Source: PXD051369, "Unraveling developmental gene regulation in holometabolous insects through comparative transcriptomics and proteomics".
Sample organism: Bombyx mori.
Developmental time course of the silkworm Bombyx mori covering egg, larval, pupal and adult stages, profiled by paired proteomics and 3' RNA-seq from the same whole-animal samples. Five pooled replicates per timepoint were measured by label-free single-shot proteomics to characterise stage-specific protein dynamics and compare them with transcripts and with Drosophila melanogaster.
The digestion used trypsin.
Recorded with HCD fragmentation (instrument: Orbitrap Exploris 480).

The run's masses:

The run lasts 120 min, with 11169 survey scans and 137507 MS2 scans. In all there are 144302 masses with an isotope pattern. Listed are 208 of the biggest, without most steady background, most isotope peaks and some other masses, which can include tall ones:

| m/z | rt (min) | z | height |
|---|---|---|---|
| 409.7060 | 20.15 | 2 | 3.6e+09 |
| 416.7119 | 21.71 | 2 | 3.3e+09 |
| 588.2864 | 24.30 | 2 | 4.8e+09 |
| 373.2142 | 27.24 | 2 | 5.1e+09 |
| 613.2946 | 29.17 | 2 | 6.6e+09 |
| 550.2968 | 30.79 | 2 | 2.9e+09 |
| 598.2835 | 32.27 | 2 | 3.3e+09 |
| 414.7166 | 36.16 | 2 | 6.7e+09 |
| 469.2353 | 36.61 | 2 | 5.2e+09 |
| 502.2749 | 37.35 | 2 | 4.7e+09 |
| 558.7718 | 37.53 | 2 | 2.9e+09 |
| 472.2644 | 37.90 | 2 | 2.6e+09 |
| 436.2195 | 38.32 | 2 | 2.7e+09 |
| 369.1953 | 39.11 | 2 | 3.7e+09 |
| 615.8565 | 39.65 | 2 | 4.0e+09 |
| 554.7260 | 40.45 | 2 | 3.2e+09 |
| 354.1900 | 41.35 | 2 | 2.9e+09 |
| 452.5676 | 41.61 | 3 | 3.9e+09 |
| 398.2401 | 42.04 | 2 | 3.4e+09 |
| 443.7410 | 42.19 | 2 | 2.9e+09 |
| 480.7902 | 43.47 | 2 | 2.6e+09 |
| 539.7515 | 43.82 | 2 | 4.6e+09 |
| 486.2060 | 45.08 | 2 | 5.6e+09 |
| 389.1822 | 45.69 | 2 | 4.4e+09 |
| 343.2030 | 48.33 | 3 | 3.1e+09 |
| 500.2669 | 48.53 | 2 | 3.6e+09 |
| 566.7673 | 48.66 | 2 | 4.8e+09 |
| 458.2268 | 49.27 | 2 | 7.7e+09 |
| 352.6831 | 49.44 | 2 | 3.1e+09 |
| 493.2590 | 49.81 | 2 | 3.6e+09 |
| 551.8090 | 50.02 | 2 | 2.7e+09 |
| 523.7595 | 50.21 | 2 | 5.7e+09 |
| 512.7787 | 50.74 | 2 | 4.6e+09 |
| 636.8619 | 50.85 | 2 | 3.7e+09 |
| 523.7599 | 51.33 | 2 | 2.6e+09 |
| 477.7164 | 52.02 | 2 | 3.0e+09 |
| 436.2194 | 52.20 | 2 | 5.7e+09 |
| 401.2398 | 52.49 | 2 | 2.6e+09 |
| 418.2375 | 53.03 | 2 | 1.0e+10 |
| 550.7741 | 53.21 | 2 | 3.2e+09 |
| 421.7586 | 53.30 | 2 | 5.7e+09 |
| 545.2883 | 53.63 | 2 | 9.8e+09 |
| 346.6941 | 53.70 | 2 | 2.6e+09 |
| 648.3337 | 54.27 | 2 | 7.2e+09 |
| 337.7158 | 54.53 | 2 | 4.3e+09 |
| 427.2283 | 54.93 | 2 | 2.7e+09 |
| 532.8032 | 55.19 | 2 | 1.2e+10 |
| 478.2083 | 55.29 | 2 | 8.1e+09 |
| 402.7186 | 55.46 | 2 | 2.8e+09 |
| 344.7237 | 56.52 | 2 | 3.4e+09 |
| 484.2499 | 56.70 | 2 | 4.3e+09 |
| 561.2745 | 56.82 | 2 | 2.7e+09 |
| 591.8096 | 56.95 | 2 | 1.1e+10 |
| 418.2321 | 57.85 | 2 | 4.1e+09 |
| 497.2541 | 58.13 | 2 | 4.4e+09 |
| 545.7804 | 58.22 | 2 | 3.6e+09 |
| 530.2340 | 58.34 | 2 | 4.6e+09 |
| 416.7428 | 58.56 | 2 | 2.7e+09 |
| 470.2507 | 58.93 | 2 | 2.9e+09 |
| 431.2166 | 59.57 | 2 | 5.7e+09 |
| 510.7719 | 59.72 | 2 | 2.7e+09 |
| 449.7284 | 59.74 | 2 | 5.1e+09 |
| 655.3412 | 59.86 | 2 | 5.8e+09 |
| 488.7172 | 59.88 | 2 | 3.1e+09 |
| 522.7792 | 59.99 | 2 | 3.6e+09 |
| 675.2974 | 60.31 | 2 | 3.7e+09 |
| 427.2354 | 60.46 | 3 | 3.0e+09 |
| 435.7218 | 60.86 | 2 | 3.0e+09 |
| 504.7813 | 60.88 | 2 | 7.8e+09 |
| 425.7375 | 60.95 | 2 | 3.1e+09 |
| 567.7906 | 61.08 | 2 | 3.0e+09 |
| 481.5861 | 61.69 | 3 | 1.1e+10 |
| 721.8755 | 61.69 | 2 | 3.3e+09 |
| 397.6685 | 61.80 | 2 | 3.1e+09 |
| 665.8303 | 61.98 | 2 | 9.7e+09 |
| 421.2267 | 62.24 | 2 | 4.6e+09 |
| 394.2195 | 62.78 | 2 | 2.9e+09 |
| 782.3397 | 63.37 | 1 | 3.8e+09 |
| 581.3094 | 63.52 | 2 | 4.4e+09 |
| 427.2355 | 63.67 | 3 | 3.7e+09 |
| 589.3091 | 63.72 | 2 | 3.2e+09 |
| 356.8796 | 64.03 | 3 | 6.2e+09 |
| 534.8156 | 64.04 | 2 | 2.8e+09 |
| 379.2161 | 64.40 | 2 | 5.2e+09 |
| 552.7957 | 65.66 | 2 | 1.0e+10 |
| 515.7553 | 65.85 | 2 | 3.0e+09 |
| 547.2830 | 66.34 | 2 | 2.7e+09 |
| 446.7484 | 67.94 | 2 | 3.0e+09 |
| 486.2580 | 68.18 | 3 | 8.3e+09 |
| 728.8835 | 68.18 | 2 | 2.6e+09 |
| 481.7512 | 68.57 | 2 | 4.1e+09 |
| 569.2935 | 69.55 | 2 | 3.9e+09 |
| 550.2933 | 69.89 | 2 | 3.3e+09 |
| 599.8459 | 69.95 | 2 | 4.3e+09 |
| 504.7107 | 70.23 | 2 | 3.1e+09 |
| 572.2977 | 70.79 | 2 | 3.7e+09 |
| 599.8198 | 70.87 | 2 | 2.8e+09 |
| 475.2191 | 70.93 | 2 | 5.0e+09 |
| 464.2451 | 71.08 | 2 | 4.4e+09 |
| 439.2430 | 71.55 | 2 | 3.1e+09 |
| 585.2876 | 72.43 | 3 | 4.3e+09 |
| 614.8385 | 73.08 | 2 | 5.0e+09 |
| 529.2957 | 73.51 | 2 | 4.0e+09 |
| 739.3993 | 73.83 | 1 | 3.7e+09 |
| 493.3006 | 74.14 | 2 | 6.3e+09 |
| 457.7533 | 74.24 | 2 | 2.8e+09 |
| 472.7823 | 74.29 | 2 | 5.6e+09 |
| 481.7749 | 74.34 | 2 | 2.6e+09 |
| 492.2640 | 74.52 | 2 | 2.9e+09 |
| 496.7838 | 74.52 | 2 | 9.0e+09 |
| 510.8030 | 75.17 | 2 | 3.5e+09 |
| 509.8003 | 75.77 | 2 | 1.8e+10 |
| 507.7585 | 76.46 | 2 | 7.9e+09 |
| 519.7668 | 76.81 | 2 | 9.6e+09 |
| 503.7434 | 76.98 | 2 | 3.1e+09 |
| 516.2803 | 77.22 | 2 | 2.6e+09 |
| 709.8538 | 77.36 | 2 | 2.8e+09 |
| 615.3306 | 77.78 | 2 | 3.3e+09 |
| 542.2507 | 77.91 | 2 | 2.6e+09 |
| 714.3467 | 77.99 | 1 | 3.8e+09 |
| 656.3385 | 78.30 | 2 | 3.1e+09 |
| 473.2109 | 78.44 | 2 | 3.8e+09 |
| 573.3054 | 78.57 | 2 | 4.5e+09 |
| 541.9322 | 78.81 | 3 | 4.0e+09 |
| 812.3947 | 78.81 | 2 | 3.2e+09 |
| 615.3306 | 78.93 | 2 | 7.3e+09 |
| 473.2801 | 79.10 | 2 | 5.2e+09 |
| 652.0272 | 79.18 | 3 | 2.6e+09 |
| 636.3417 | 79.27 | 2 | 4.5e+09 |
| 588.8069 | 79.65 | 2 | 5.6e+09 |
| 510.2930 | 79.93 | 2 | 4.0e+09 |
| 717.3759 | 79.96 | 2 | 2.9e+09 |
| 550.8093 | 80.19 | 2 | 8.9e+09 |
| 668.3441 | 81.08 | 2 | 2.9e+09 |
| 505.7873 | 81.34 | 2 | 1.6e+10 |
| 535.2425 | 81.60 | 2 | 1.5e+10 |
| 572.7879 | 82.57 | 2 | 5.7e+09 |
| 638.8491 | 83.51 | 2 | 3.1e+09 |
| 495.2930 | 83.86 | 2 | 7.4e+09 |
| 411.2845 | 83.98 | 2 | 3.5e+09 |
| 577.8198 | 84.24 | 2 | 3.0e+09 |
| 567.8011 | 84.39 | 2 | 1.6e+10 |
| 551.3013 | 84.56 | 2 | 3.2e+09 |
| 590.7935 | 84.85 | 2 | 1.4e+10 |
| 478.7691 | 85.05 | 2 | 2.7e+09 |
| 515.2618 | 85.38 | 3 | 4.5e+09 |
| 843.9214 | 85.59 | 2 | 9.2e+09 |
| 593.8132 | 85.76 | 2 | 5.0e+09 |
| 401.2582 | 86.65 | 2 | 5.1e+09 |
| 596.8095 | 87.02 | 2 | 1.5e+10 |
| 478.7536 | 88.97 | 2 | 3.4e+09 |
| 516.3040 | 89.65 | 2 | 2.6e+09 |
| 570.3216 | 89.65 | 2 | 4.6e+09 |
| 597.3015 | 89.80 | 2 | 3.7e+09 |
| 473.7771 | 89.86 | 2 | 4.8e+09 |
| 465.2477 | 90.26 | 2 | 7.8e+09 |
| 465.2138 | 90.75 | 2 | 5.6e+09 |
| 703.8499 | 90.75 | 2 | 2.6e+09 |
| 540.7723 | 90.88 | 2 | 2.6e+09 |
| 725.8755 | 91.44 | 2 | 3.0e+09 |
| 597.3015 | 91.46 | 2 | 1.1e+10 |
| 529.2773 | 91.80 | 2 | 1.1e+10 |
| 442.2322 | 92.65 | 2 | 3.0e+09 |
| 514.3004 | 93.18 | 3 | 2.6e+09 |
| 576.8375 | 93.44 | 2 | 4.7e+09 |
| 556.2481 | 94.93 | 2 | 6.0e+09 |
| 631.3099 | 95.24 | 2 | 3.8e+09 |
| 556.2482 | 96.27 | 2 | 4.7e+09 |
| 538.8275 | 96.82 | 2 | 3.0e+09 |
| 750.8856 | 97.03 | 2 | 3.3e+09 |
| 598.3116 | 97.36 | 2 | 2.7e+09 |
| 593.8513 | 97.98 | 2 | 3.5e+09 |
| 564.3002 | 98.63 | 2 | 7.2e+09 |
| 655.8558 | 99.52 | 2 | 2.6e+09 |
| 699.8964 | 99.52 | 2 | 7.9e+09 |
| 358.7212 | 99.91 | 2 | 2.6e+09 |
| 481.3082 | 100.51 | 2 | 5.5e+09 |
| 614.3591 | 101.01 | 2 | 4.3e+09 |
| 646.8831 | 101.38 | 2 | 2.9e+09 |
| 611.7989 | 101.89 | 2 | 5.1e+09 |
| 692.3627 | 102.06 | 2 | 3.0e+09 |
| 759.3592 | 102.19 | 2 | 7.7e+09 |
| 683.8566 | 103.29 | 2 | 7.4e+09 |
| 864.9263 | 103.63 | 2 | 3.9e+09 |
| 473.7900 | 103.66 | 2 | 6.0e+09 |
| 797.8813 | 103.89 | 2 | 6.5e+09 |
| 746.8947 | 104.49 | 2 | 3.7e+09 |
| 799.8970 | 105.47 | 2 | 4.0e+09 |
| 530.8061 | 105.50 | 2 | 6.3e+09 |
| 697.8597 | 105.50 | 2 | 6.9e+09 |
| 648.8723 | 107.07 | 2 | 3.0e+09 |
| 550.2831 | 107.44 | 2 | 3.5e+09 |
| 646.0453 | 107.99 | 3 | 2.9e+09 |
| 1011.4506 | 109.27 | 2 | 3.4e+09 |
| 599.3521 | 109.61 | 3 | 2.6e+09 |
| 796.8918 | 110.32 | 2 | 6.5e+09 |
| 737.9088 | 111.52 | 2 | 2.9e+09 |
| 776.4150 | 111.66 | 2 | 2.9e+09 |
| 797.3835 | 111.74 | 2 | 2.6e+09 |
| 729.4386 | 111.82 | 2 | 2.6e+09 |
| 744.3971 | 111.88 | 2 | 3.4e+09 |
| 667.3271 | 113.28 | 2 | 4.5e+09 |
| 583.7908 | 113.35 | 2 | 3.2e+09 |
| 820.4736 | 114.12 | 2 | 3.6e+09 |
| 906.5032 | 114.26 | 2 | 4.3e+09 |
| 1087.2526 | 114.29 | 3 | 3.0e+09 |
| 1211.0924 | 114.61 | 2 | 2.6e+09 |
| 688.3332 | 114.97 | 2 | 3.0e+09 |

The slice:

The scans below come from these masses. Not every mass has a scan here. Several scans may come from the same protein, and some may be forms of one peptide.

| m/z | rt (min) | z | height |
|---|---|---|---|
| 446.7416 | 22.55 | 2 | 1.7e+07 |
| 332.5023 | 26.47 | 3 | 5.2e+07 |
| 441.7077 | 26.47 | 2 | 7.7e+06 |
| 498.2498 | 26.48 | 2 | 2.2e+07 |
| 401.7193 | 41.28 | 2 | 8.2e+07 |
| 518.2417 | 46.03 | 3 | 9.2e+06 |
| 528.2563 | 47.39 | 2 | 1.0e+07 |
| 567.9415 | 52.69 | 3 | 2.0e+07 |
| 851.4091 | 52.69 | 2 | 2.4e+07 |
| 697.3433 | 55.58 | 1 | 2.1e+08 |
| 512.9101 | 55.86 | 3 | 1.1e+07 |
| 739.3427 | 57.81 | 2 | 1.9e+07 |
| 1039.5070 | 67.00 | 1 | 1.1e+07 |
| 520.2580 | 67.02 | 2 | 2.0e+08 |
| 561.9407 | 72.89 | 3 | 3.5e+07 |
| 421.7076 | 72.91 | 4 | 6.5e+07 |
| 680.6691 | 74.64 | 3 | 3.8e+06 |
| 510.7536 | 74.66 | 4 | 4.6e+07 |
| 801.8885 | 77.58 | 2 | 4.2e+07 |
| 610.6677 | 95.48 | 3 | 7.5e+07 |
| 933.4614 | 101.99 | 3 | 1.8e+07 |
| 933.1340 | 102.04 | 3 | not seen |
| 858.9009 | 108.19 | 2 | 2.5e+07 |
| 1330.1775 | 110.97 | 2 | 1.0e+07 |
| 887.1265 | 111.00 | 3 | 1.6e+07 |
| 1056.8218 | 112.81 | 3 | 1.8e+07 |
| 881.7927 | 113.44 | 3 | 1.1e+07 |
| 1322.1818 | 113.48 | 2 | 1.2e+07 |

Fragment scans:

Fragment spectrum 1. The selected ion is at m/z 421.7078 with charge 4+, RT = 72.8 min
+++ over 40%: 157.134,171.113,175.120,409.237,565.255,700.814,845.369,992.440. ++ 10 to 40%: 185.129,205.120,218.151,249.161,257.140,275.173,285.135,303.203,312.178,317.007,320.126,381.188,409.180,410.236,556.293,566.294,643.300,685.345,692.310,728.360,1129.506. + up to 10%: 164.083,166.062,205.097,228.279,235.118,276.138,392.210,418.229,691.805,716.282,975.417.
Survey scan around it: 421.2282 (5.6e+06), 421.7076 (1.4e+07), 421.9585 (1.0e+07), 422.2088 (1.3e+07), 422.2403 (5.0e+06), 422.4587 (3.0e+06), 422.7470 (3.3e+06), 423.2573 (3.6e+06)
Fragment matches: {"y1 +R": 175.120, "y2 +H": 312.178, "y3 +P": 409.237, "y3^2": 205.120, "y4 +F": 556.293, "y5 +E": 685.345, "y6 +C(cam)": 845.369, "y7 +F": 992.440, "y8 +H": 1129.506, "y8^2": 565.255, "y10^2 +GV": 643.300, "y11^2 +N(deam)": 700.814, "b2 +VA": 171.113, "y3-17": 392.210, "y7-17": 975.417, "y11-18^2": 691.805, "y11-17^2": 692.310, "internal AL-28": 157.134, "internal AL": 185.129, "internal PH": 235.118, "internal HF-28": 257.140, "internal HF": 285.135}
Match: VALN(deam)GVHFC(cam)EFPHR [90%]
Protein: Galectin (A0A8R2M687)

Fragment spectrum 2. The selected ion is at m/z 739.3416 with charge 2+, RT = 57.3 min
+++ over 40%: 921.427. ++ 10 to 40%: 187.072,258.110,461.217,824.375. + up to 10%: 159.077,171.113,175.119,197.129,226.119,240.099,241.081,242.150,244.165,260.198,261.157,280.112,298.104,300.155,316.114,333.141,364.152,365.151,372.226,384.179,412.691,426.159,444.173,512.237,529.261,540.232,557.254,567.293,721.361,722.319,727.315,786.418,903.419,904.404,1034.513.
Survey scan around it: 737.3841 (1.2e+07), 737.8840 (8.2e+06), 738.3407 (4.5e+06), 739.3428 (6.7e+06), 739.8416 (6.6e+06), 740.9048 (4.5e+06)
Fragment matches: {"y1 +R": 175.119, "y5": 567.293, "y6 +C(cam)": 727.315, "y7 +P": 824.375, "y7^2": 412.691, "y8 +P": 921.427, "y8^2": 461.217, "y9 +L": 1034.513, "b2 +GE": 187.072, "b3 +E": 316.114, "b4 +Q": 444.173, "b5 +L": 557.254, "y8-18": 903.419, "y8-17": 904.404, "b3-18": 298.104, "b4-18": 426.159, "b5-17": 540.232, "a2": 159.077, "a5": 529.261, "internal EQ-18": 240.099, "internal QL": 242.150, "internal EQ": 258.110}
Match: GEEQLPPC(cam)GSTFR [99%]
Protein: Regucalcin (101745537, A0A8R2AL58)

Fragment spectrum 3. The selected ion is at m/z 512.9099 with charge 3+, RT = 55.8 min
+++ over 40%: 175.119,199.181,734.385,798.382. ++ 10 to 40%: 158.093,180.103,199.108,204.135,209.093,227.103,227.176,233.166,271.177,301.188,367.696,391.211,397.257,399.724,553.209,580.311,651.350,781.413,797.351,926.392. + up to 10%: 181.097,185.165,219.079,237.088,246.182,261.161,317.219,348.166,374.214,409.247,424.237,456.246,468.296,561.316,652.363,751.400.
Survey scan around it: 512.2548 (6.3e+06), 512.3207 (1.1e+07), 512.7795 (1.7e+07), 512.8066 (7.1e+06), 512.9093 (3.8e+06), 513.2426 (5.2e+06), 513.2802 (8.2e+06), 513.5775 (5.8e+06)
Fragment matches: {"y2 +GK": 204.135, "y3 +P": 301.188, "b2 +LF": 261.161, "a2": 233.166}
Match: LFAGTMGHEYEPGK [60%] or something else [40%]
Protein: Regucalcin (101745537, A0A8R2AL58), if the peptide is right
Another precursor seems to contribute: LIM(ox)AGNYVK/2 at m/z 512.78, with b2 227.176, y2 246.182, y3 409.247, y5 580.311, y6 651.350, y7 798.382

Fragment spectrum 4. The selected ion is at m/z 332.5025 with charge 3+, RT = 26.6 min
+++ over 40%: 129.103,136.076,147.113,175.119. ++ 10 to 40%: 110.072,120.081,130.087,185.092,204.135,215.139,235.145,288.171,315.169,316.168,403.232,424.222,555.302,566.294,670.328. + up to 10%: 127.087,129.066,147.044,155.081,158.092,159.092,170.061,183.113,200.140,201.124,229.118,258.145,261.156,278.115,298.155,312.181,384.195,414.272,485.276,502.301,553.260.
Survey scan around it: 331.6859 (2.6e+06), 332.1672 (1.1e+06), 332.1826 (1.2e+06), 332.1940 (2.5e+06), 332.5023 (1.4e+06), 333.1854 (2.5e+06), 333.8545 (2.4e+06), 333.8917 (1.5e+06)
Fragment matches: {"y1 +R": 175.119, "y2 +H": 312.181, "y5 +GSV": 555.302, "y6 +D": 670.328, "y7^2 +P": 384.195, "b2 +ID": 229.118, "y1-17": 158.092, "a2": 201.124, "Imm-H": 110.072}
Match: IDPDGSVHR [99%]
Protein: Regucalcin (101745537, A0A8R2AL58)

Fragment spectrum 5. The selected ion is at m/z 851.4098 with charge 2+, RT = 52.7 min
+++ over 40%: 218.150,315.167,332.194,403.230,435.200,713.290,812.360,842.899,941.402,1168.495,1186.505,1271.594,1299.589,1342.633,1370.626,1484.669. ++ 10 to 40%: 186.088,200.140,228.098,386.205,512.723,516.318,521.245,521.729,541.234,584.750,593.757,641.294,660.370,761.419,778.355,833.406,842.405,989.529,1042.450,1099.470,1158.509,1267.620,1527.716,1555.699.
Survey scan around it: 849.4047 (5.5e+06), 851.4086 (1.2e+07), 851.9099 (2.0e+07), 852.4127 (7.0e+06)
Fragment matches: {"y2 +AK": 218.150, "y3 +N": 332.194, "y4 +A": 403.230, "y5 +I": 516.318, "y7 +GS": 660.370, "y8 +T": 761.419, "y10 +VE": 989.529, "y12 +YD": 1267.620, "b3 +RYD": 435.200, "b5 +YD": 713.290, "b6 +V": 812.360, "b7 +E": 941.402, "b8 +T": 1042.450, "b8^2": 521.729, "b9 +G": 1099.470, "b10 +S": 1186.505, "b10^2": 593.757, "b11 +I": 1299.589, "b12 +A": 1370.626, "b13 +N": 1484.669, "b14 +A": 1555.699, "b14^2": 778.355, "y2-18": 200.140, "y3-17": 315.167, "y4-17": 386.205, "b8-18^2": 512.723, "b9-18^2": 541.234, "b10-18": 1168.495, "b10-18^2": 584.750, "b11-18^2": 641.294, "a10": 1158.509, "a11": 1271.594, "a12": 1342.633, "a14": 1527.716, "precursor-18^2": 842.405, "precursor-17^2": 842.899, "internal AN": 186.088}
Match: RYDYDVETGSIANAK [99%]
Protein: Regucalcin (101745537, A0A8R2AL58)

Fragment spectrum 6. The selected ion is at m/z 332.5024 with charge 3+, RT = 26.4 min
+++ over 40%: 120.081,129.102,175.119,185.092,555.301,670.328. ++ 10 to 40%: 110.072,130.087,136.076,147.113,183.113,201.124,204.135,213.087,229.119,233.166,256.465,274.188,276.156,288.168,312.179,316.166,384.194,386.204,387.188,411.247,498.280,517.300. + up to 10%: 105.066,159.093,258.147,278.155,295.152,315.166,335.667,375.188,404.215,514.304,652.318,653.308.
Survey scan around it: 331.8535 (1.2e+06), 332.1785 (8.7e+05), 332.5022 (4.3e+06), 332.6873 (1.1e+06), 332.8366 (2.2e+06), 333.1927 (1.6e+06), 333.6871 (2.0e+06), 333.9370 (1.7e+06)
Same precursor as scan 4 and at about the same time. The peaks in common include that scan's b2, y1, y2, y5, y6 and y7^2.
Fragment matches: {"y1 +R": 175.119, "y2 +H": 312.179, "y3 +V": 411.247, "y4 +S": 498.280, "y5 +G": 555.301, "y5^2": 278.155, "y6 +D": 670.328, "y6^2": 335.667, "y7^2 +P": 384.194, "y7^3": 256.465, "b2 +ID": 229.119, "y2-17": 295.152, "y6-18": 652.318, "y6-17": 653.308, "y7-18^2": 375.188, "a2": 201.124, "internal DP-28": 185.092, "internal DP": 213.087, "Imm-H": 110.072}
Match: IDPDGSVHR [99%]
Protein: Regucalcin (101745537, A0A8R2AL58)

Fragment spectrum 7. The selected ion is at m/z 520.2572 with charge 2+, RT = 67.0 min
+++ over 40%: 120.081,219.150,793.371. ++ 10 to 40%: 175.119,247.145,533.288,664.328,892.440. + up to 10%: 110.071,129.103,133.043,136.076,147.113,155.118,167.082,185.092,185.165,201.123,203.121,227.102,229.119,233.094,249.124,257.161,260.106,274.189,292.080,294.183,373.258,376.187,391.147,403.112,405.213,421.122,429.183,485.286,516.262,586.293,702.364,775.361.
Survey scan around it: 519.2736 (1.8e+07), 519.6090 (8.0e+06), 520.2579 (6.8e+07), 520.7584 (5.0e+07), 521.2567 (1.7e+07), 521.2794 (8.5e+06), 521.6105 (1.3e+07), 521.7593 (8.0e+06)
Fragment matches: {"y1 +R": 175.119, "y2 +V": 274.189, "y3 +V": 373.258, "y4 +C(cam)": 533.288, "y5 +M": 664.328, "y6 +E": 793.371, "y7 +V": 892.440, "b2 +FV": 247.145, "b3 +E": 376.187, "y2-17": 257.161, "y4-17": 516.262, "y6-18": 775.361, "a2": 219.150, "internal VE-28": 201.123, "internal VE": 229.119, "internal C(cam)V": 260.106, "internal MC(cam)": 292.080, "internal MC(cam)V": 391.147, "internal EMC(cam)-18": 403.112, "internal EMC(cam)": 421.122, "Imm-F": 120.081, "Imm-C(cam)": 133.043}
Match: FVEMC(cam)VVR [99%]
Protein: Galectin (A0A8R2M687)

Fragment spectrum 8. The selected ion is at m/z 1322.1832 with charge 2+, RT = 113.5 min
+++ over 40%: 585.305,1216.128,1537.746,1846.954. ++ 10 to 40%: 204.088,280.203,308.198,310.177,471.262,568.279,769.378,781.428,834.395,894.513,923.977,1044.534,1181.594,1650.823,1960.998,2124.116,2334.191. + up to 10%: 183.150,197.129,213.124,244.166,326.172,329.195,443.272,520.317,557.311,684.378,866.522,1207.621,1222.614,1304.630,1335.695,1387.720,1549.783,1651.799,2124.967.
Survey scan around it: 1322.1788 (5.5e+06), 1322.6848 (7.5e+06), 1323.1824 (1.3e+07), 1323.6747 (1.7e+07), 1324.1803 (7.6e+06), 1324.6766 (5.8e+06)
Fragment matches: {"y3 +PGR": 329.195, "y8": 834.395, "y10 +PI": 1044.534, "y11 +H": 1181.594, "y14 +PC(cam)V": 1537.746, "y14^2": 769.378, "y15 +I": 1650.823, "y17 +PV": 1846.954, "y17^2": 923.977, "y18 +N": 1960.998, "y21 +PIY": 2334.191, "y22^2 +P": 1216.128, "b2 +(ac)-AV": 213.124, "b3 +P": 310.177, "b5 +PI": 520.317, "y22-17^2": 1207.621, "internal VP": 197.129, "internal PPI": 308.198, "internal PPIY": 471.262, "internal PPIYN": 585.305, "internal PIYNPV": 684.378}
Match: (ac)-AVPPIYNPVIPC(cam)VHPIPGGMYPGR [90%]
Protein: Galectin (A0A8R2M687)

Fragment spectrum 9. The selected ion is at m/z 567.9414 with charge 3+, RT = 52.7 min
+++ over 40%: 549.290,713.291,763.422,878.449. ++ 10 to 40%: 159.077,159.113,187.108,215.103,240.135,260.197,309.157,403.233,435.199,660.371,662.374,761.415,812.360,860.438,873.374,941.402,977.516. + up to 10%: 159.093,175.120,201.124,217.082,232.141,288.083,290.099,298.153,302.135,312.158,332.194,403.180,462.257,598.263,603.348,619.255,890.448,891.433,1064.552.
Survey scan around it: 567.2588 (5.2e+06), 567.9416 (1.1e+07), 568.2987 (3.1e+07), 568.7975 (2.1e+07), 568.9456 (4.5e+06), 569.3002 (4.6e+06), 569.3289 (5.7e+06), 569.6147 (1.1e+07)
The same neutral mass as scan 5, at another charge and at about the same time. The peaks in common include scan 5's b3, b5, b6, b7, y3, y4, y7 and y8.
Fragment matches: {"y3 +NAK": 332.194, "y4 +A": 403.233, "y6 +SI": 603.348, "y7 +G": 660.371, "y8 +T": 761.415, "b3 +RYD": 435.199, "b4 +Y": 598.263, "b5 +D": 713.291, "b6 +V": 812.360, "b7 +E": 941.402, "y2-17": 201.124}
Match: RYDYDVETGSIANAK [99%]
Protein: Regucalcin (101745537, A0A8R2AL58)

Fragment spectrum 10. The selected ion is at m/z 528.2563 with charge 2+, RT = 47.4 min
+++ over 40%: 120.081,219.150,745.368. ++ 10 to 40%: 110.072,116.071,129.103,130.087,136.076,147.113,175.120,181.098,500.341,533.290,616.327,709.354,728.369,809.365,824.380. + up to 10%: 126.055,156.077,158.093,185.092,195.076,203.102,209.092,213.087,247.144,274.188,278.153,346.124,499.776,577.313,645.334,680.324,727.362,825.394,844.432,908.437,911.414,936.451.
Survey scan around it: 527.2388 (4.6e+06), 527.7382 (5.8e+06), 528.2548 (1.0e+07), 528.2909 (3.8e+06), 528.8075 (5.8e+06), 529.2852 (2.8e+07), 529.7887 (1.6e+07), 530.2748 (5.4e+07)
Against scan 7, the neutral mass is about 16.00 Da heavier. Shared peaks include that scan's b2, y1, y2 and y4. Moved by the same mass: that scan's y5 to 680.324, y6 to 809.365, y7 to 908.437.
Fragment matches: {"y1 +R": 175.120, "y2 +V": 274.188, "y4 +C(cam)V": 533.290, "y5 +M(ox)": 680.324, "y6 +E": 809.365, "y7 +V": 908.437, "b2 +FV": 247.144, "y1-17": 158.093, "y5-64": 616.327, "y6-64": 745.368, "y7-64": 844.432, "a2": 219.150, "Imm-F": 120.081}
Match: FVEM(ox)C(cam)VVR [99%]
Protein: Galectin (A0A8R2M687)

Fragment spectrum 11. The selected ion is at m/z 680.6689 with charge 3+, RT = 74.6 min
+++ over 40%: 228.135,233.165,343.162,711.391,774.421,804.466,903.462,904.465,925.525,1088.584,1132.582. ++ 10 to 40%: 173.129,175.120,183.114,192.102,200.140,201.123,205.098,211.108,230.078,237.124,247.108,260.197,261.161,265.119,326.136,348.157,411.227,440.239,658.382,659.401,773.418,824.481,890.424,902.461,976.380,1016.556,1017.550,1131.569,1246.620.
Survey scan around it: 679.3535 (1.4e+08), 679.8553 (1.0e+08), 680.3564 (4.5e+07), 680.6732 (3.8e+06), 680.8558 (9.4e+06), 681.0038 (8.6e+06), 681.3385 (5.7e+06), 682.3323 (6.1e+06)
Fragment matches: {"y2 +LK": 260.197, "y7": 804.466, "y16^2": 890.424, "b2 +LF": 261.161, "a2": 233.165}
Match: LFAGTMGHEYEPGKFDLK [60%] or something else [40%]
Protein: Regucalcin (101745537, A0A8R2AL58), if the peptide is right

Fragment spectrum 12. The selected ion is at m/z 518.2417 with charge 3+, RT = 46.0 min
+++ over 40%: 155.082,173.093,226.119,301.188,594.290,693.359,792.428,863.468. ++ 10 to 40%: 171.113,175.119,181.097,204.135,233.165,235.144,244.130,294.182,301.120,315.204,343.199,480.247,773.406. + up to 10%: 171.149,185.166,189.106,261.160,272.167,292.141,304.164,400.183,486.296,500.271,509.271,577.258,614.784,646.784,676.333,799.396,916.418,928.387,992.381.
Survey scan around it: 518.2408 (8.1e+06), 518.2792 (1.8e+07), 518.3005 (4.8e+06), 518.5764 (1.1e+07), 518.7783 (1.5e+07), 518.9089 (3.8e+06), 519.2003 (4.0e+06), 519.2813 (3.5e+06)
Fragment matches: {"y2 +GK": 204.135, "y3 +P": 301.188, "y8": 916.418, "y12^2": 646.784, "b2 +LF": 261.160, "y12-64^2": 614.784, "a2": 233.165}
Match: LFAGTM(ox)GHEYEPGK [90%]
Protein: Regucalcin (101745537, A0A8R2AL58)
Another precursor seems to contribute: ATAVVNGEFK/2 at m/z 518.28, with b2 173.093, b3 244.130, y2 294.182, b4 343.199, y4 480.247, y5 594.290, y6 693.359, y7 792.428, y8 863.468

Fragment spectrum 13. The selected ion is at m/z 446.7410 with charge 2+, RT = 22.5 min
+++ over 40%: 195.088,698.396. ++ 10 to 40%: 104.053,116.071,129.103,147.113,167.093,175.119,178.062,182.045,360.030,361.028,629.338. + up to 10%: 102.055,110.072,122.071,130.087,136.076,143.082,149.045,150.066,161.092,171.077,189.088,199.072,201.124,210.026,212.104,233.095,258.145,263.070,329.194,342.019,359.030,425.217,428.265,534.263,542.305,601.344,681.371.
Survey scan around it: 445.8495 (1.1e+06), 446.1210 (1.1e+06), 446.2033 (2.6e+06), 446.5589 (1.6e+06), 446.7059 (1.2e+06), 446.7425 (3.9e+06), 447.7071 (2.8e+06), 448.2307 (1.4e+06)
Fragment matches: {"y1 +R": 175.119, "y5": 601.344, "y6 +P": 698.396, "b2 +GH": 195.088, "y6-17": 681.371, "a2": 167.093, "internal PN": 212.104, "internal PNVN": 425.217, "Imm-H": 110.072}
Match: GHPNVNVR [60%] or something else [40%]
Protein: Regucalcin (101745537, A0A8R2AL58), if the peptide is right

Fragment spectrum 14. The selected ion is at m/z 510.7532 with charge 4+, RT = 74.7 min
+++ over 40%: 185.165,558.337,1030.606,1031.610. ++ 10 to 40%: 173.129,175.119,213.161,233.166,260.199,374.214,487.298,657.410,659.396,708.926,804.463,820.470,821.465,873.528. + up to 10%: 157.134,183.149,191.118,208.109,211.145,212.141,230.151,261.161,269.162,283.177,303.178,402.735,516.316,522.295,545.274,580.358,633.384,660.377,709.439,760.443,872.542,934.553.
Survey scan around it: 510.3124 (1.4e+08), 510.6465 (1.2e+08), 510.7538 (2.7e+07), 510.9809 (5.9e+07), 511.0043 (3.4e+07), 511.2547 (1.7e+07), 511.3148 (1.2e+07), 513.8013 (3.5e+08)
Fragment matches: {"y2 +LK": 260.199, "y4 +FD": 522.295, "y7 +PGK": 804.463, "y7^2": 402.735, "b2 +LF": 261.161, "a2": 233.166}
Match: LFAGTMGHEYEPGKFDLK [60%] or something else [40%]
Protein: Regucalcin (101745537, A0A8R2AL58), if the peptide is right
Another precursor seems to contribute: IVGTKPLYVALAQR/3 at m/z 510.31, with y1 175.119, b2 213.161, y2 303.178, y3 374.214, y4 487.298, y5 558.337, y6 657.410, y7 820.470, y9 1030.606

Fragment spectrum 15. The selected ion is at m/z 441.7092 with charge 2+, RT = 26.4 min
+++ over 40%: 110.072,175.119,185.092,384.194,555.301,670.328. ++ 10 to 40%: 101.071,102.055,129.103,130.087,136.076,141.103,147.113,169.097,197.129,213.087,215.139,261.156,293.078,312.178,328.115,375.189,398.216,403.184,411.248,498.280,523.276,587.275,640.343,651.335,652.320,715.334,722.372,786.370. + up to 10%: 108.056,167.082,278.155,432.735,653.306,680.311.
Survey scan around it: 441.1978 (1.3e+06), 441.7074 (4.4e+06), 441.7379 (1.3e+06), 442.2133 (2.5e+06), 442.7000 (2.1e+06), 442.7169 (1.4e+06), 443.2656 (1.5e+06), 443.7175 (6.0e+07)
Against scan 6, this peptide measures about 113.08 Da lighter. The two peak together, so the shorter may have broken off the longer in the ion source. Shared peaks include scan 6's y1, y2, y3, y4, y5, y5^2, y6 and y7^2.
Fragment matches: {"y1 +R": 175.119, "y2 +H": 312.178, "y3 +V": 411.248, "y4 +S": 498.280, "y5 +G": 555.301, "y5^2": 278.155, "y6 +D": 670.328, "y7^2 +P": 384.194, "b2 +DP": 213.087, "b3 +D": 328.115, "y6-18": 652.320, "y6-17": 653.306, "y7-18^2": 375.189, "a2": 185.092, "Imm-H": 110.072}
Match: DPDGSVHR [99%]
Protein: Regucalcin (101745537, A0A8R2AL58)

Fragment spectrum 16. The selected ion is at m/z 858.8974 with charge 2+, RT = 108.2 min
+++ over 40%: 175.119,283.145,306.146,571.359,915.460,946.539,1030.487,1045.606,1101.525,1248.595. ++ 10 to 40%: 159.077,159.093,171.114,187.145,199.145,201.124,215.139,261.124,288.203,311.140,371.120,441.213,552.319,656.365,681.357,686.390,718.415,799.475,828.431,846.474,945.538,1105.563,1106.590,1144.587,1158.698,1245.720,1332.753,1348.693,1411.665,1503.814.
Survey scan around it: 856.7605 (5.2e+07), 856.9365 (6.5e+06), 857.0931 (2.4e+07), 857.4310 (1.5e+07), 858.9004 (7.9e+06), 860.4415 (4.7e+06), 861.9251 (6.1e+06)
Fragment matches: {"y1 +R": 175.119, "y2 +I": 288.203, "y4 +YT": 552.319, "y5 +E": 681.357, "y6 +F": 828.431, "y7 +S": 915.460, "y8 +D": 1030.487, "y9 +A": 1101.525, "y10 +F": 1248.595, "y11 +Y": 1411.665, "b2 +SA": 159.077, "b3 +F": 306.146, "internal TI-28": 187.145, "internal TI": 215.139, "internal FY-28": 283.145, "internal FY": 311.140}
Match: SAFYFADSFEYTIR [99%]
Protein: Regucalcin (101745537, A0A8R2AL58)

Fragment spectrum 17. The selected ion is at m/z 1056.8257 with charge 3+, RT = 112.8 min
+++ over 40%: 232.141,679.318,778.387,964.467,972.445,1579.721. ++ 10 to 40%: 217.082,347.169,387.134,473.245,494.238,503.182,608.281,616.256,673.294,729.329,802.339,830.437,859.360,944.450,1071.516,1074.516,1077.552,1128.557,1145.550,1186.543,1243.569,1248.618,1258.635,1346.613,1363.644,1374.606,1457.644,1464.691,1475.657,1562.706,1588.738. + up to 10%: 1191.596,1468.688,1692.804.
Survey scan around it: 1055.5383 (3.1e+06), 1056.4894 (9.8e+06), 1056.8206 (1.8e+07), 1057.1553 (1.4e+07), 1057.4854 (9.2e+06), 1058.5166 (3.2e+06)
Fragment matches: {"y2 +GR": 232.141, "y3 +D": 347.169, "y4 +F": 494.238, "y5 +N": 608.281, "y6 +A": 679.318, "y7 +V": 778.387, "y8 +W": 964.467, "y9 +L": 1077.552, "y10 +N": 1191.596, "y11 +G": 1248.618, "y12 +D": 1363.644, "y13 +T": 1464.691, "y14 +D": 1579.721, "y15 +I": 1692.804, "b6": 673.294, "b7 +E": 802.339, "b8 +G": 859.360, "b9 +I": 972.445, "b10 +V": 1071.516, "b11 +D": 1186.543, "b12 +G": 1243.569, "b13 +M": 1374.606, "b14 +T": 1475.657, "b15 +I": 1588.738, "y12-17": 1346.613, "y14-17": 1562.706, "b14-18": 1457.644, "b14-18^2": 729.329, "a9": 944.450, "internal DT": 217.082}
Match: YSDHGLEGIVDGMTIDTDGNLWVANFDGR with an M+1 precursor [99%]
Protein: Regucalcin (101745537, A0A8R2AL58)

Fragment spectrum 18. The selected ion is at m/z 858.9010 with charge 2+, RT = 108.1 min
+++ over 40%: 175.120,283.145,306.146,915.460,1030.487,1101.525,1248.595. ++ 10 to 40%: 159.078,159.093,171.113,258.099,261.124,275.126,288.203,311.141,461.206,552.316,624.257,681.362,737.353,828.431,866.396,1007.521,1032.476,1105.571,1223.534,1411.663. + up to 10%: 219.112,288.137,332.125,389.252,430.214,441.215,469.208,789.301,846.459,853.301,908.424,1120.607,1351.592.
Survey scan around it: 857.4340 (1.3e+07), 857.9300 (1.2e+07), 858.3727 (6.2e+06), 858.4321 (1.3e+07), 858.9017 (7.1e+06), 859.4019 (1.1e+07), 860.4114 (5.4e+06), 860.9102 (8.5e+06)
The same precursor as scan 16 and at about the same time. Recurring here: that scan's y4, y5, y6, y7, y8, y9, y10 and y11.
Fragment matches: {"y1 +R": 175.120, "y2 +I": 288.203, "y3 +T": 389.252, "y4 +Y": 552.316, "y5 +E": 681.362, "y6 +F": 828.431, "y7 +S": 915.460, "y8 +D": 1030.487, "y9 +A": 1101.525, "y10 +F": 1248.595, "y11 +Y": 1411.663, "b2 +SA": 159.078, "b3 +F": 306.146, "b4 +Y": 469.208, "b3-18": 288.137, "a4": 441.215, "internal AF": 219.112, "internal FY-28": 283.145, "internal FY": 311.141}
Match: SAFYFADSFEYTIR [99%]
Protein: Regucalcin (101745537, A0A8R2AL58)

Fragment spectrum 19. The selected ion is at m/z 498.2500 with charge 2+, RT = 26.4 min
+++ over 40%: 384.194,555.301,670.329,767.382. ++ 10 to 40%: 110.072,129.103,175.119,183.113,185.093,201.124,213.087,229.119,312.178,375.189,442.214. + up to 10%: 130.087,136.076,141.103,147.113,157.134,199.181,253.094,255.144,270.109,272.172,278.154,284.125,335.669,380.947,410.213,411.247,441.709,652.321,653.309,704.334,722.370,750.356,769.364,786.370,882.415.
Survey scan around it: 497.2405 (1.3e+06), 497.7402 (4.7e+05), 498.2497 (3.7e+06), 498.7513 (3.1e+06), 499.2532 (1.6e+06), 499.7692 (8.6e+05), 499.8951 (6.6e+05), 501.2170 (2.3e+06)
Same neutral mass as scan 6, at another charge and at about the same time. The peaks in common include scan 6's y1, y2, y3, y5, y5^2, y6, y6^2 and y7^2.
Fragment matches: {"y1 +R": 175.119, "y2 +H": 312.178, "y3 +V": 411.247, "y5 +GS": 555.301, "y5^2": 278.154, "y6 +D": 670.329, "y6^2": 335.669, "y7 +P": 767.382, "y7^2": 384.194, "y8 +D": 882.415, "y8^2": 441.709, "b2 +ID": 229.119, "y6-18": 652.321, "y6-17": 653.309, "y7-17": 750.356, "y7-18^2": 375.189, "a2": 201.124, "internal DP-28": 185.093, "internal DP": 213.087, "internal PDG": 270.109, "Imm-H": 110.072}
Match: IDPDGSVHR [99%]
Protein: Regucalcin (101745537, A0A8R2AL58)

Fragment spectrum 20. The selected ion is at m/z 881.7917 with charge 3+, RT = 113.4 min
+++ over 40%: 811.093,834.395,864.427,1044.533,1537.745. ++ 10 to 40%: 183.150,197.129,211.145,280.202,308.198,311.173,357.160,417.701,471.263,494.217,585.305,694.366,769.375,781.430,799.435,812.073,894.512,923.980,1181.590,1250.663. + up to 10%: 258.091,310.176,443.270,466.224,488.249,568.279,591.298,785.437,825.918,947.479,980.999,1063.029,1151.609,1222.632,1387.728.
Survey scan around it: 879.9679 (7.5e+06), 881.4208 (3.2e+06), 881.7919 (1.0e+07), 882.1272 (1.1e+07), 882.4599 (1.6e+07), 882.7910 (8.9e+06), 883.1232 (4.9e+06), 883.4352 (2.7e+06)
The same neutral mass as scan 8, in a different charge state and at about the same time. The peaks in common include scan 8's b3, y8, y10, y11, y14, y14^2 and y17^2.
Fragment matches: {"y8": 834.395, "y8^2": 417.701, "y9 +I": 947.479, "y10 +P": 1044.533, "y11 +H": 1181.590, "y11^2": 591.298, "y14 +PC(cam)V": 1537.745, "y14^2": 769.375, "y15^2 +I": 825.918, "y17^2 +PV": 923.980, "y18^2 +N": 980.999, "y22^3": 811.093, "b3 +(ac)-AVP": 310.176, "internal PI-28": 183.150, "internal VP": 197.129, "internal PI": 211.145, "internal PC(cam)": 258.091, "internal PPI": 308.198, "internal NPV": 311.173, "internal PC(cam)V": 357.160, "internal PPIY": 471.263, "internal PIYN": 488.249, "internal PC(cam)VH": 494.217, "internal PPIYN": 585.305}
Match: (ac)-AVPPIYNPVIPC(cam)VHPIPGGMYPGR [90%]
Protein: Galectin (A0A8R2M687)

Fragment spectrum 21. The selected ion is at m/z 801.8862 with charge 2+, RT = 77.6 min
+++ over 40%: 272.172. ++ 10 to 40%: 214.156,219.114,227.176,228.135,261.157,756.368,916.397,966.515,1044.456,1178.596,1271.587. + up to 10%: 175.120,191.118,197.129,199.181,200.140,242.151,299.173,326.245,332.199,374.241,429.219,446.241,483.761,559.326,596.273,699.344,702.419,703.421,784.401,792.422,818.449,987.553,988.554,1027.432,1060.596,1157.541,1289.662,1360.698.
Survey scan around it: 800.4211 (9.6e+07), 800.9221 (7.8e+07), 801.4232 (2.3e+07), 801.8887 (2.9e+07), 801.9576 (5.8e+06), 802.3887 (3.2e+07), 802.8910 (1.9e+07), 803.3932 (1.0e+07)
Fragment matches: {"y1 +R": 175.120, "y2 +P": 272.172, "y6": 699.344, "y7 +G": 756.368, "y8 +C(cam)": 916.397, "y9 +Q": 1044.456, "y10 +L": 1157.541, "y11 +N": 1271.587, "b2 +FA": 219.114, "b3 +I": 332.199, "b4 +N": 446.241, "b5 +L": 559.326, "y9-17": 1027.432, "b4-17": 429.219, "a2": 191.118, "internal IN-28": 200.140, "internal LQ-28": 214.156, "internal IN": 228.135, "internal LQ": 242.151, "internal AIN": 299.173}
Match: FAINLQC(cam)GPNTDPR [99%]
Protein: Galectin (A0A8R2M687)

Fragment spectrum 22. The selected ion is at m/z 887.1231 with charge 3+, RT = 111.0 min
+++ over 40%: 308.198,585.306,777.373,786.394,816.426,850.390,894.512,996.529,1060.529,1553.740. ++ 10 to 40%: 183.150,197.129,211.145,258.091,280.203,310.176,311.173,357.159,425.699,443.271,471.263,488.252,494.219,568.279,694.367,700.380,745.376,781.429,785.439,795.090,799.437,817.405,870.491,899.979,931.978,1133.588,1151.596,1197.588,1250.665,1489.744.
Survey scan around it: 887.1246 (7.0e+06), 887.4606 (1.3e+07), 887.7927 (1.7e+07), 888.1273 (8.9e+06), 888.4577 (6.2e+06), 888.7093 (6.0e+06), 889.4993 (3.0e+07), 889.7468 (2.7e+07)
Compared with scan 20, the neutral mass is about 15.99 Da heavier. Recurring here: that scan's b3. Shifted by that mass, divided by the ion's charge: that scan's y8 to 850.390, y8^2 to 425.699, y10 to 1060.529, y11 to 1197.588, y14 to 1553.740.
Fragment matches: {"y8": 850.390, "y8^2": 425.699, "y10 +PI": 1060.529, "y11 +H": 1197.588, "y14 +PC(cam)V": 1553.740, "y14^2": 777.373, "y17^2 +PVI": 931.978, "b3 +(ac)-AVP": 310.176, "y8-64": 786.394, "y10-64": 996.529, "y11-64": 1133.588, "y14-64": 1489.744, "y14-64^2": 745.376, "y17-64^2": 899.979, "internal PPI": 308.198, "internal NPV": 311.173, "internal PC(cam)V": 357.159, "internal PPIY": 471.263, "internal PIYN": 488.252, "internal PC(cam)VH": 494.219, "internal PPIYN": 585.306}
Match: (ac)-AVPPIYNPVIPC(cam)VHPIPGGM(ox)YPGR [90%]
Protein: Galectin (A0A8R2M687)

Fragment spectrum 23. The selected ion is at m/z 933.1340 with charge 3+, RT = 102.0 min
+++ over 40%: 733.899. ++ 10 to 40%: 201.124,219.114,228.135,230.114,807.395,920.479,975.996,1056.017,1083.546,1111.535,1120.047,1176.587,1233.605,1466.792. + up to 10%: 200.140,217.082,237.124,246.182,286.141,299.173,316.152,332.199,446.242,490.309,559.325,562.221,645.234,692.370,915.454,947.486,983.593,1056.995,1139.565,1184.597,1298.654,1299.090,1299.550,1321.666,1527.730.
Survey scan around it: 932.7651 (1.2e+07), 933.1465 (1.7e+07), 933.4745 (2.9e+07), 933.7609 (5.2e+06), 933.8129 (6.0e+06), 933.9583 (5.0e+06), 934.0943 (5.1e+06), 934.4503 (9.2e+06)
Compared with scan 21, this peptide measures about 1194.62 Da heavier. Recurring here: that scan's b2, b3, b4 and b5. Shifted by that mass: scan 21's y2 to 1466.792 (y12 here).
Fragment matches: {"y12": 1466.792, "y12^2": 733.899, "y16^2": 947.486, "y17^2 +G": 975.996, "y18^2 +C(cam)": 1056.017, "y19^2 +Q": 1120.047, "y20^2 +L": 1176.587, "y21^2 +N": 1233.605, "b2 +FA": 219.114, "b3 +I": 332.199, "b4 +N": 446.242, "b5 +L": 559.325, "y19-17^2": 1111.535, "internal IN-28": 200.140, "internal TD": 217.082, "internal IN": 228.135, "internal AIN": 299.173}
Match: FAINLQC(cam)GPNTDPRDDIALHLNFR [90%]
Protein: Galectin (A0A8R2M687)
Another precursor seems to contribute: TVDTSEMVM(ox)MKDDLTYLDSDMLVK/3 at m/z 932.75, with b2 201.124, y2 246.182, b3 316.152, y4 490.309, y6 692.370, y7 807.395, y8 920.479, y9 1083.546, y10 1184.597, y13 1527.730

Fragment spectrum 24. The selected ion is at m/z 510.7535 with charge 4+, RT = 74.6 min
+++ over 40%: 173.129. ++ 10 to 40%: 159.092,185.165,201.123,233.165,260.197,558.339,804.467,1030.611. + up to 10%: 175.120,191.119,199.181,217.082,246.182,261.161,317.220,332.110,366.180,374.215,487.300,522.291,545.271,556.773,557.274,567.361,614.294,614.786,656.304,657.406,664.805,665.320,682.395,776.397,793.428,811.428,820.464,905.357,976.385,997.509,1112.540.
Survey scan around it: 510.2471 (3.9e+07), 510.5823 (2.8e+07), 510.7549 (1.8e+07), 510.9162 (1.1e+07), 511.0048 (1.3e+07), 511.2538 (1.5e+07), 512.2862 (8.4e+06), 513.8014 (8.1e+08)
Fragment matches: {"y2 +LK": 260.197, "y4 +FD": 522.291, "y7 +PGK": 804.467, "b2 +LF": 261.161, "a2": 233.165}
Match: LFAGTMGHEYEPGKFDLK [60%] or something else [40%]
Protein: Regucalcin (101745537, A0A8R2AL58), if the peptide is right
Another precursor seems to contribute: IVGTKPLYVALAQR/3 at m/z 510.31, with y1 175.120, y3 374.215, y4 487.300, y5 558.339, y6 657.406, y7 820.464, y9 1030.611

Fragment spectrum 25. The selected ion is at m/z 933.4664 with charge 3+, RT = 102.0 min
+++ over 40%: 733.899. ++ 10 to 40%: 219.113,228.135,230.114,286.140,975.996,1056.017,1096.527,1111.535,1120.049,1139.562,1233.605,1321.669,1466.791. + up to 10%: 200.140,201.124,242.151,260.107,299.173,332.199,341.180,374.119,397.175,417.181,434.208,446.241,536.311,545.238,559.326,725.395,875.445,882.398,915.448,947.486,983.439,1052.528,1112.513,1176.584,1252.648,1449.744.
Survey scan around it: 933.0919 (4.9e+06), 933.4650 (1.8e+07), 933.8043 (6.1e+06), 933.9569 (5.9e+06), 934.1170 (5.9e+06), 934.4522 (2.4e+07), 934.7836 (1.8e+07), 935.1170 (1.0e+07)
Fragment matches: {"y12": 1466.791, "y12^2": 733.899, "y16^2": 947.486, "y17^2 +G": 975.996, "y18^2 +C(cam)": 1056.017, "y19^2 +Q": 1120.049, "y20^2 +L": 1176.584, "y21^2 +N": 1233.605, "b2 +FA": 219.113, "b3 +I": 332.199, "b4 +N": 446.241, "b5 +L": 559.326, "y19-17^2": 1111.535, "internal IN-28": 200.140, "internal IN": 228.135, "internal LQ": 242.151, "internal AIN": 299.173}
Match: FAINLQC(cam)GPNTDPRDDIALHLNFR with an M+1 precursor [90%]
Protein: Galectin (A0A8R2M687)

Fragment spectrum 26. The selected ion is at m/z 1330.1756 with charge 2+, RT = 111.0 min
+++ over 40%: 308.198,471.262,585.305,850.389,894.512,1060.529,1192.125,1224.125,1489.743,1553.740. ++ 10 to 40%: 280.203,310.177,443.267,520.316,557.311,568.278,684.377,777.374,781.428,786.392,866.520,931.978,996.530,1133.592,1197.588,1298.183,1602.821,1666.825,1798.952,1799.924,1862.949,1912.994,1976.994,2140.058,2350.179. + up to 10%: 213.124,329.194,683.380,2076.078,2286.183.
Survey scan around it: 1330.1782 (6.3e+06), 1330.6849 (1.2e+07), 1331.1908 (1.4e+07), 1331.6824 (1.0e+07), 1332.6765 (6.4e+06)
Same neutral mass as scan 22, at another charge and at about the same time. The peaks in common include that scan's b3, y8, y10, y11, y14, y14^2 and y17^2.
Fragment matches: {"y3 +PGR": 329.194, "y8": 850.389, "y10 +PI": 1060.529, "y11 +H": 1197.588, "y14 +PC(cam)V": 1553.740, "y14^2": 777.374, "y15 +I": 1666.825, "y17 +PV": 1862.949, "y17^2": 931.978, "y18 +N": 1976.994, "y19 +Y": 2140.058, "y21 +PI": 2350.179, "y22^2 +P": 1224.125, "b2 +(ac)-AV": 213.124, "b3 +P": 310.177, "b5 +PI": 520.316, "b6 +Y": 683.380, "y8-64": 786.392, "y10-64": 996.530, "y11-64": 1133.592, "y14-64": 1489.743, "y15-64": 1602.821, "y17-64": 1798.952, "y18-64": 1912.994, "y21-64": 2286.183, "y22-64^2": 1192.125, "precursor-64^2": 1298.183, "internal PPI": 308.198, "internal PPIY": 471.262, "internal PPIYN": 585.305, "internal PIYNPV": 684.377}
Match: (ac)-AVPPIYNPVIPC(cam)VHPIPGGM(ox)YPGR [90%]
Protein: Galectin (A0A8R2M687)

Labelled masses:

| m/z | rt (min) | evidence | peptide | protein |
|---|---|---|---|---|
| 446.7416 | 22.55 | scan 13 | GHPNVNVR (uncertain) | Regucalcin (A0A8R2AL58), if the peptide is right |
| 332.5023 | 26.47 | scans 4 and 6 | IDPDGSVHR | Regucalcin (A0A8R2AL58) |
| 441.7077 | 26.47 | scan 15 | DPDGSVHR | Regucalcin (A0A8R2AL58) |
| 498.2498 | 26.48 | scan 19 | IDPDGSVHR | Regucalcin (A0A8R2AL58) |
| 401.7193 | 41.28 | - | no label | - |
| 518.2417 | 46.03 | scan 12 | LFAGTM(ox)GHEYEPGK | Regucalcin (A0A8R2AL58) |
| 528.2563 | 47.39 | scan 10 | FVEM(ox)C(cam)VVR | Galectin (A0A8R2M687) |
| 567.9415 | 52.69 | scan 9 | RYDYDVETGSIANAK | Regucalcin (A0A8R2AL58) |
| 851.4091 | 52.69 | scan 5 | RYDYDVETGSIANAK | Regucalcin (A0A8R2AL58) |
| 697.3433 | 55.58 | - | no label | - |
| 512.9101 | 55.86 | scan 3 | LFAGTMGHEYEPGK (uncertain) | Regucalcin (A0A8R2AL58), if the peptide is right |
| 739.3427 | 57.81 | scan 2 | GEEQLPPC(cam)GSTFR | Regucalcin (A0A8R2AL58) |
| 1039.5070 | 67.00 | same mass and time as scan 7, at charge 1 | FVEMC(cam)VVR | Galectin (A0A8R2M687) |
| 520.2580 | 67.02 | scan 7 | FVEMC(cam)VVR | Galectin (A0A8R2M687) |
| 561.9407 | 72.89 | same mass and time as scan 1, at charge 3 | VALN(deam)GVHFC(cam)EFPHR | Galectin (A0A8R2M687) |
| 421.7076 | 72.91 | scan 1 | VALN(deam)GVHFC(cam)EFPHR | Galectin (A0A8R2M687) |
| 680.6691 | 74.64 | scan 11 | LFAGTMGHEYEPGKFDLK (uncertain) | Regucalcin (A0A8R2AL58), if the peptide is right |
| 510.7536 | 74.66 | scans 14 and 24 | LFAGTMGHEYEPGKFDLK (uncertain) | Regucalcin (A0A8R2AL58), if the peptide is right |
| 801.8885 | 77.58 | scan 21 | FAINLQC(cam)GPNTDPR | Galectin (A0A8R2M687) |
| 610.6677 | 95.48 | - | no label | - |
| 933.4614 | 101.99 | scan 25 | FAINLQC(cam)GPNTDPRDDIALHLNFR with an M+1 precursor | Galectin (A0A8R2M687) |
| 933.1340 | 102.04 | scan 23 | FAINLQC(cam)GPNTDPRDDIALHLNFR | Galectin (A0A8R2M687) |
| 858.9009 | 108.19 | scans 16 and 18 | SAFYFADSFEYTIR | Regucalcin (A0A8R2AL58) |
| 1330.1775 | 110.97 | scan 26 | (ac)-AVPPIYNPVIPC(cam)VHPIPGGM(ox)YPGR | Galectin (A0A8R2M687) |
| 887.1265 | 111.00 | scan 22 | (ac)-AVPPIYNPVIPC(cam)VHPIPGGM(ox)YPGR | Galectin (A0A8R2M687) |
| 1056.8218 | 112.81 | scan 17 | YSDHGLEGIVDGMTIDTDGNLWVANFDGR with an M+1 precursor | Regucalcin (A0A8R2AL58) |
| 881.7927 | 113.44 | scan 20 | (ac)-AVPPIYNPVIPC(cam)VHPIPGGMYPGR | Galectin (A0A8R2M687) |
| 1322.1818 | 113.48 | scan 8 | (ac)-AVPPIYNPVIPC(cam)VHPIPGGMYPGR | Galectin (A0A8R2M687) |

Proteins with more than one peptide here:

- Scans 1, 7, 8, 10, 20, 21, 22, 23, 25 and 26: 5 peptides of Galectin (A0A8R2M687). These scans cover residues 2-25, 40-71 and 110-123 of its 262 residues.
- Scans 2, 4, 5, 6, 9, 12, 15, 16, 17, 18 and 19: 7 peptides of Regucalcin (101745537, A0A8R2AL58). These scans cover residues 129-142, 153-161, 179-207, 212-240 and 286-298 of its 315 residues. Scans 3, 11, 13, 14 and 24 may belong here too.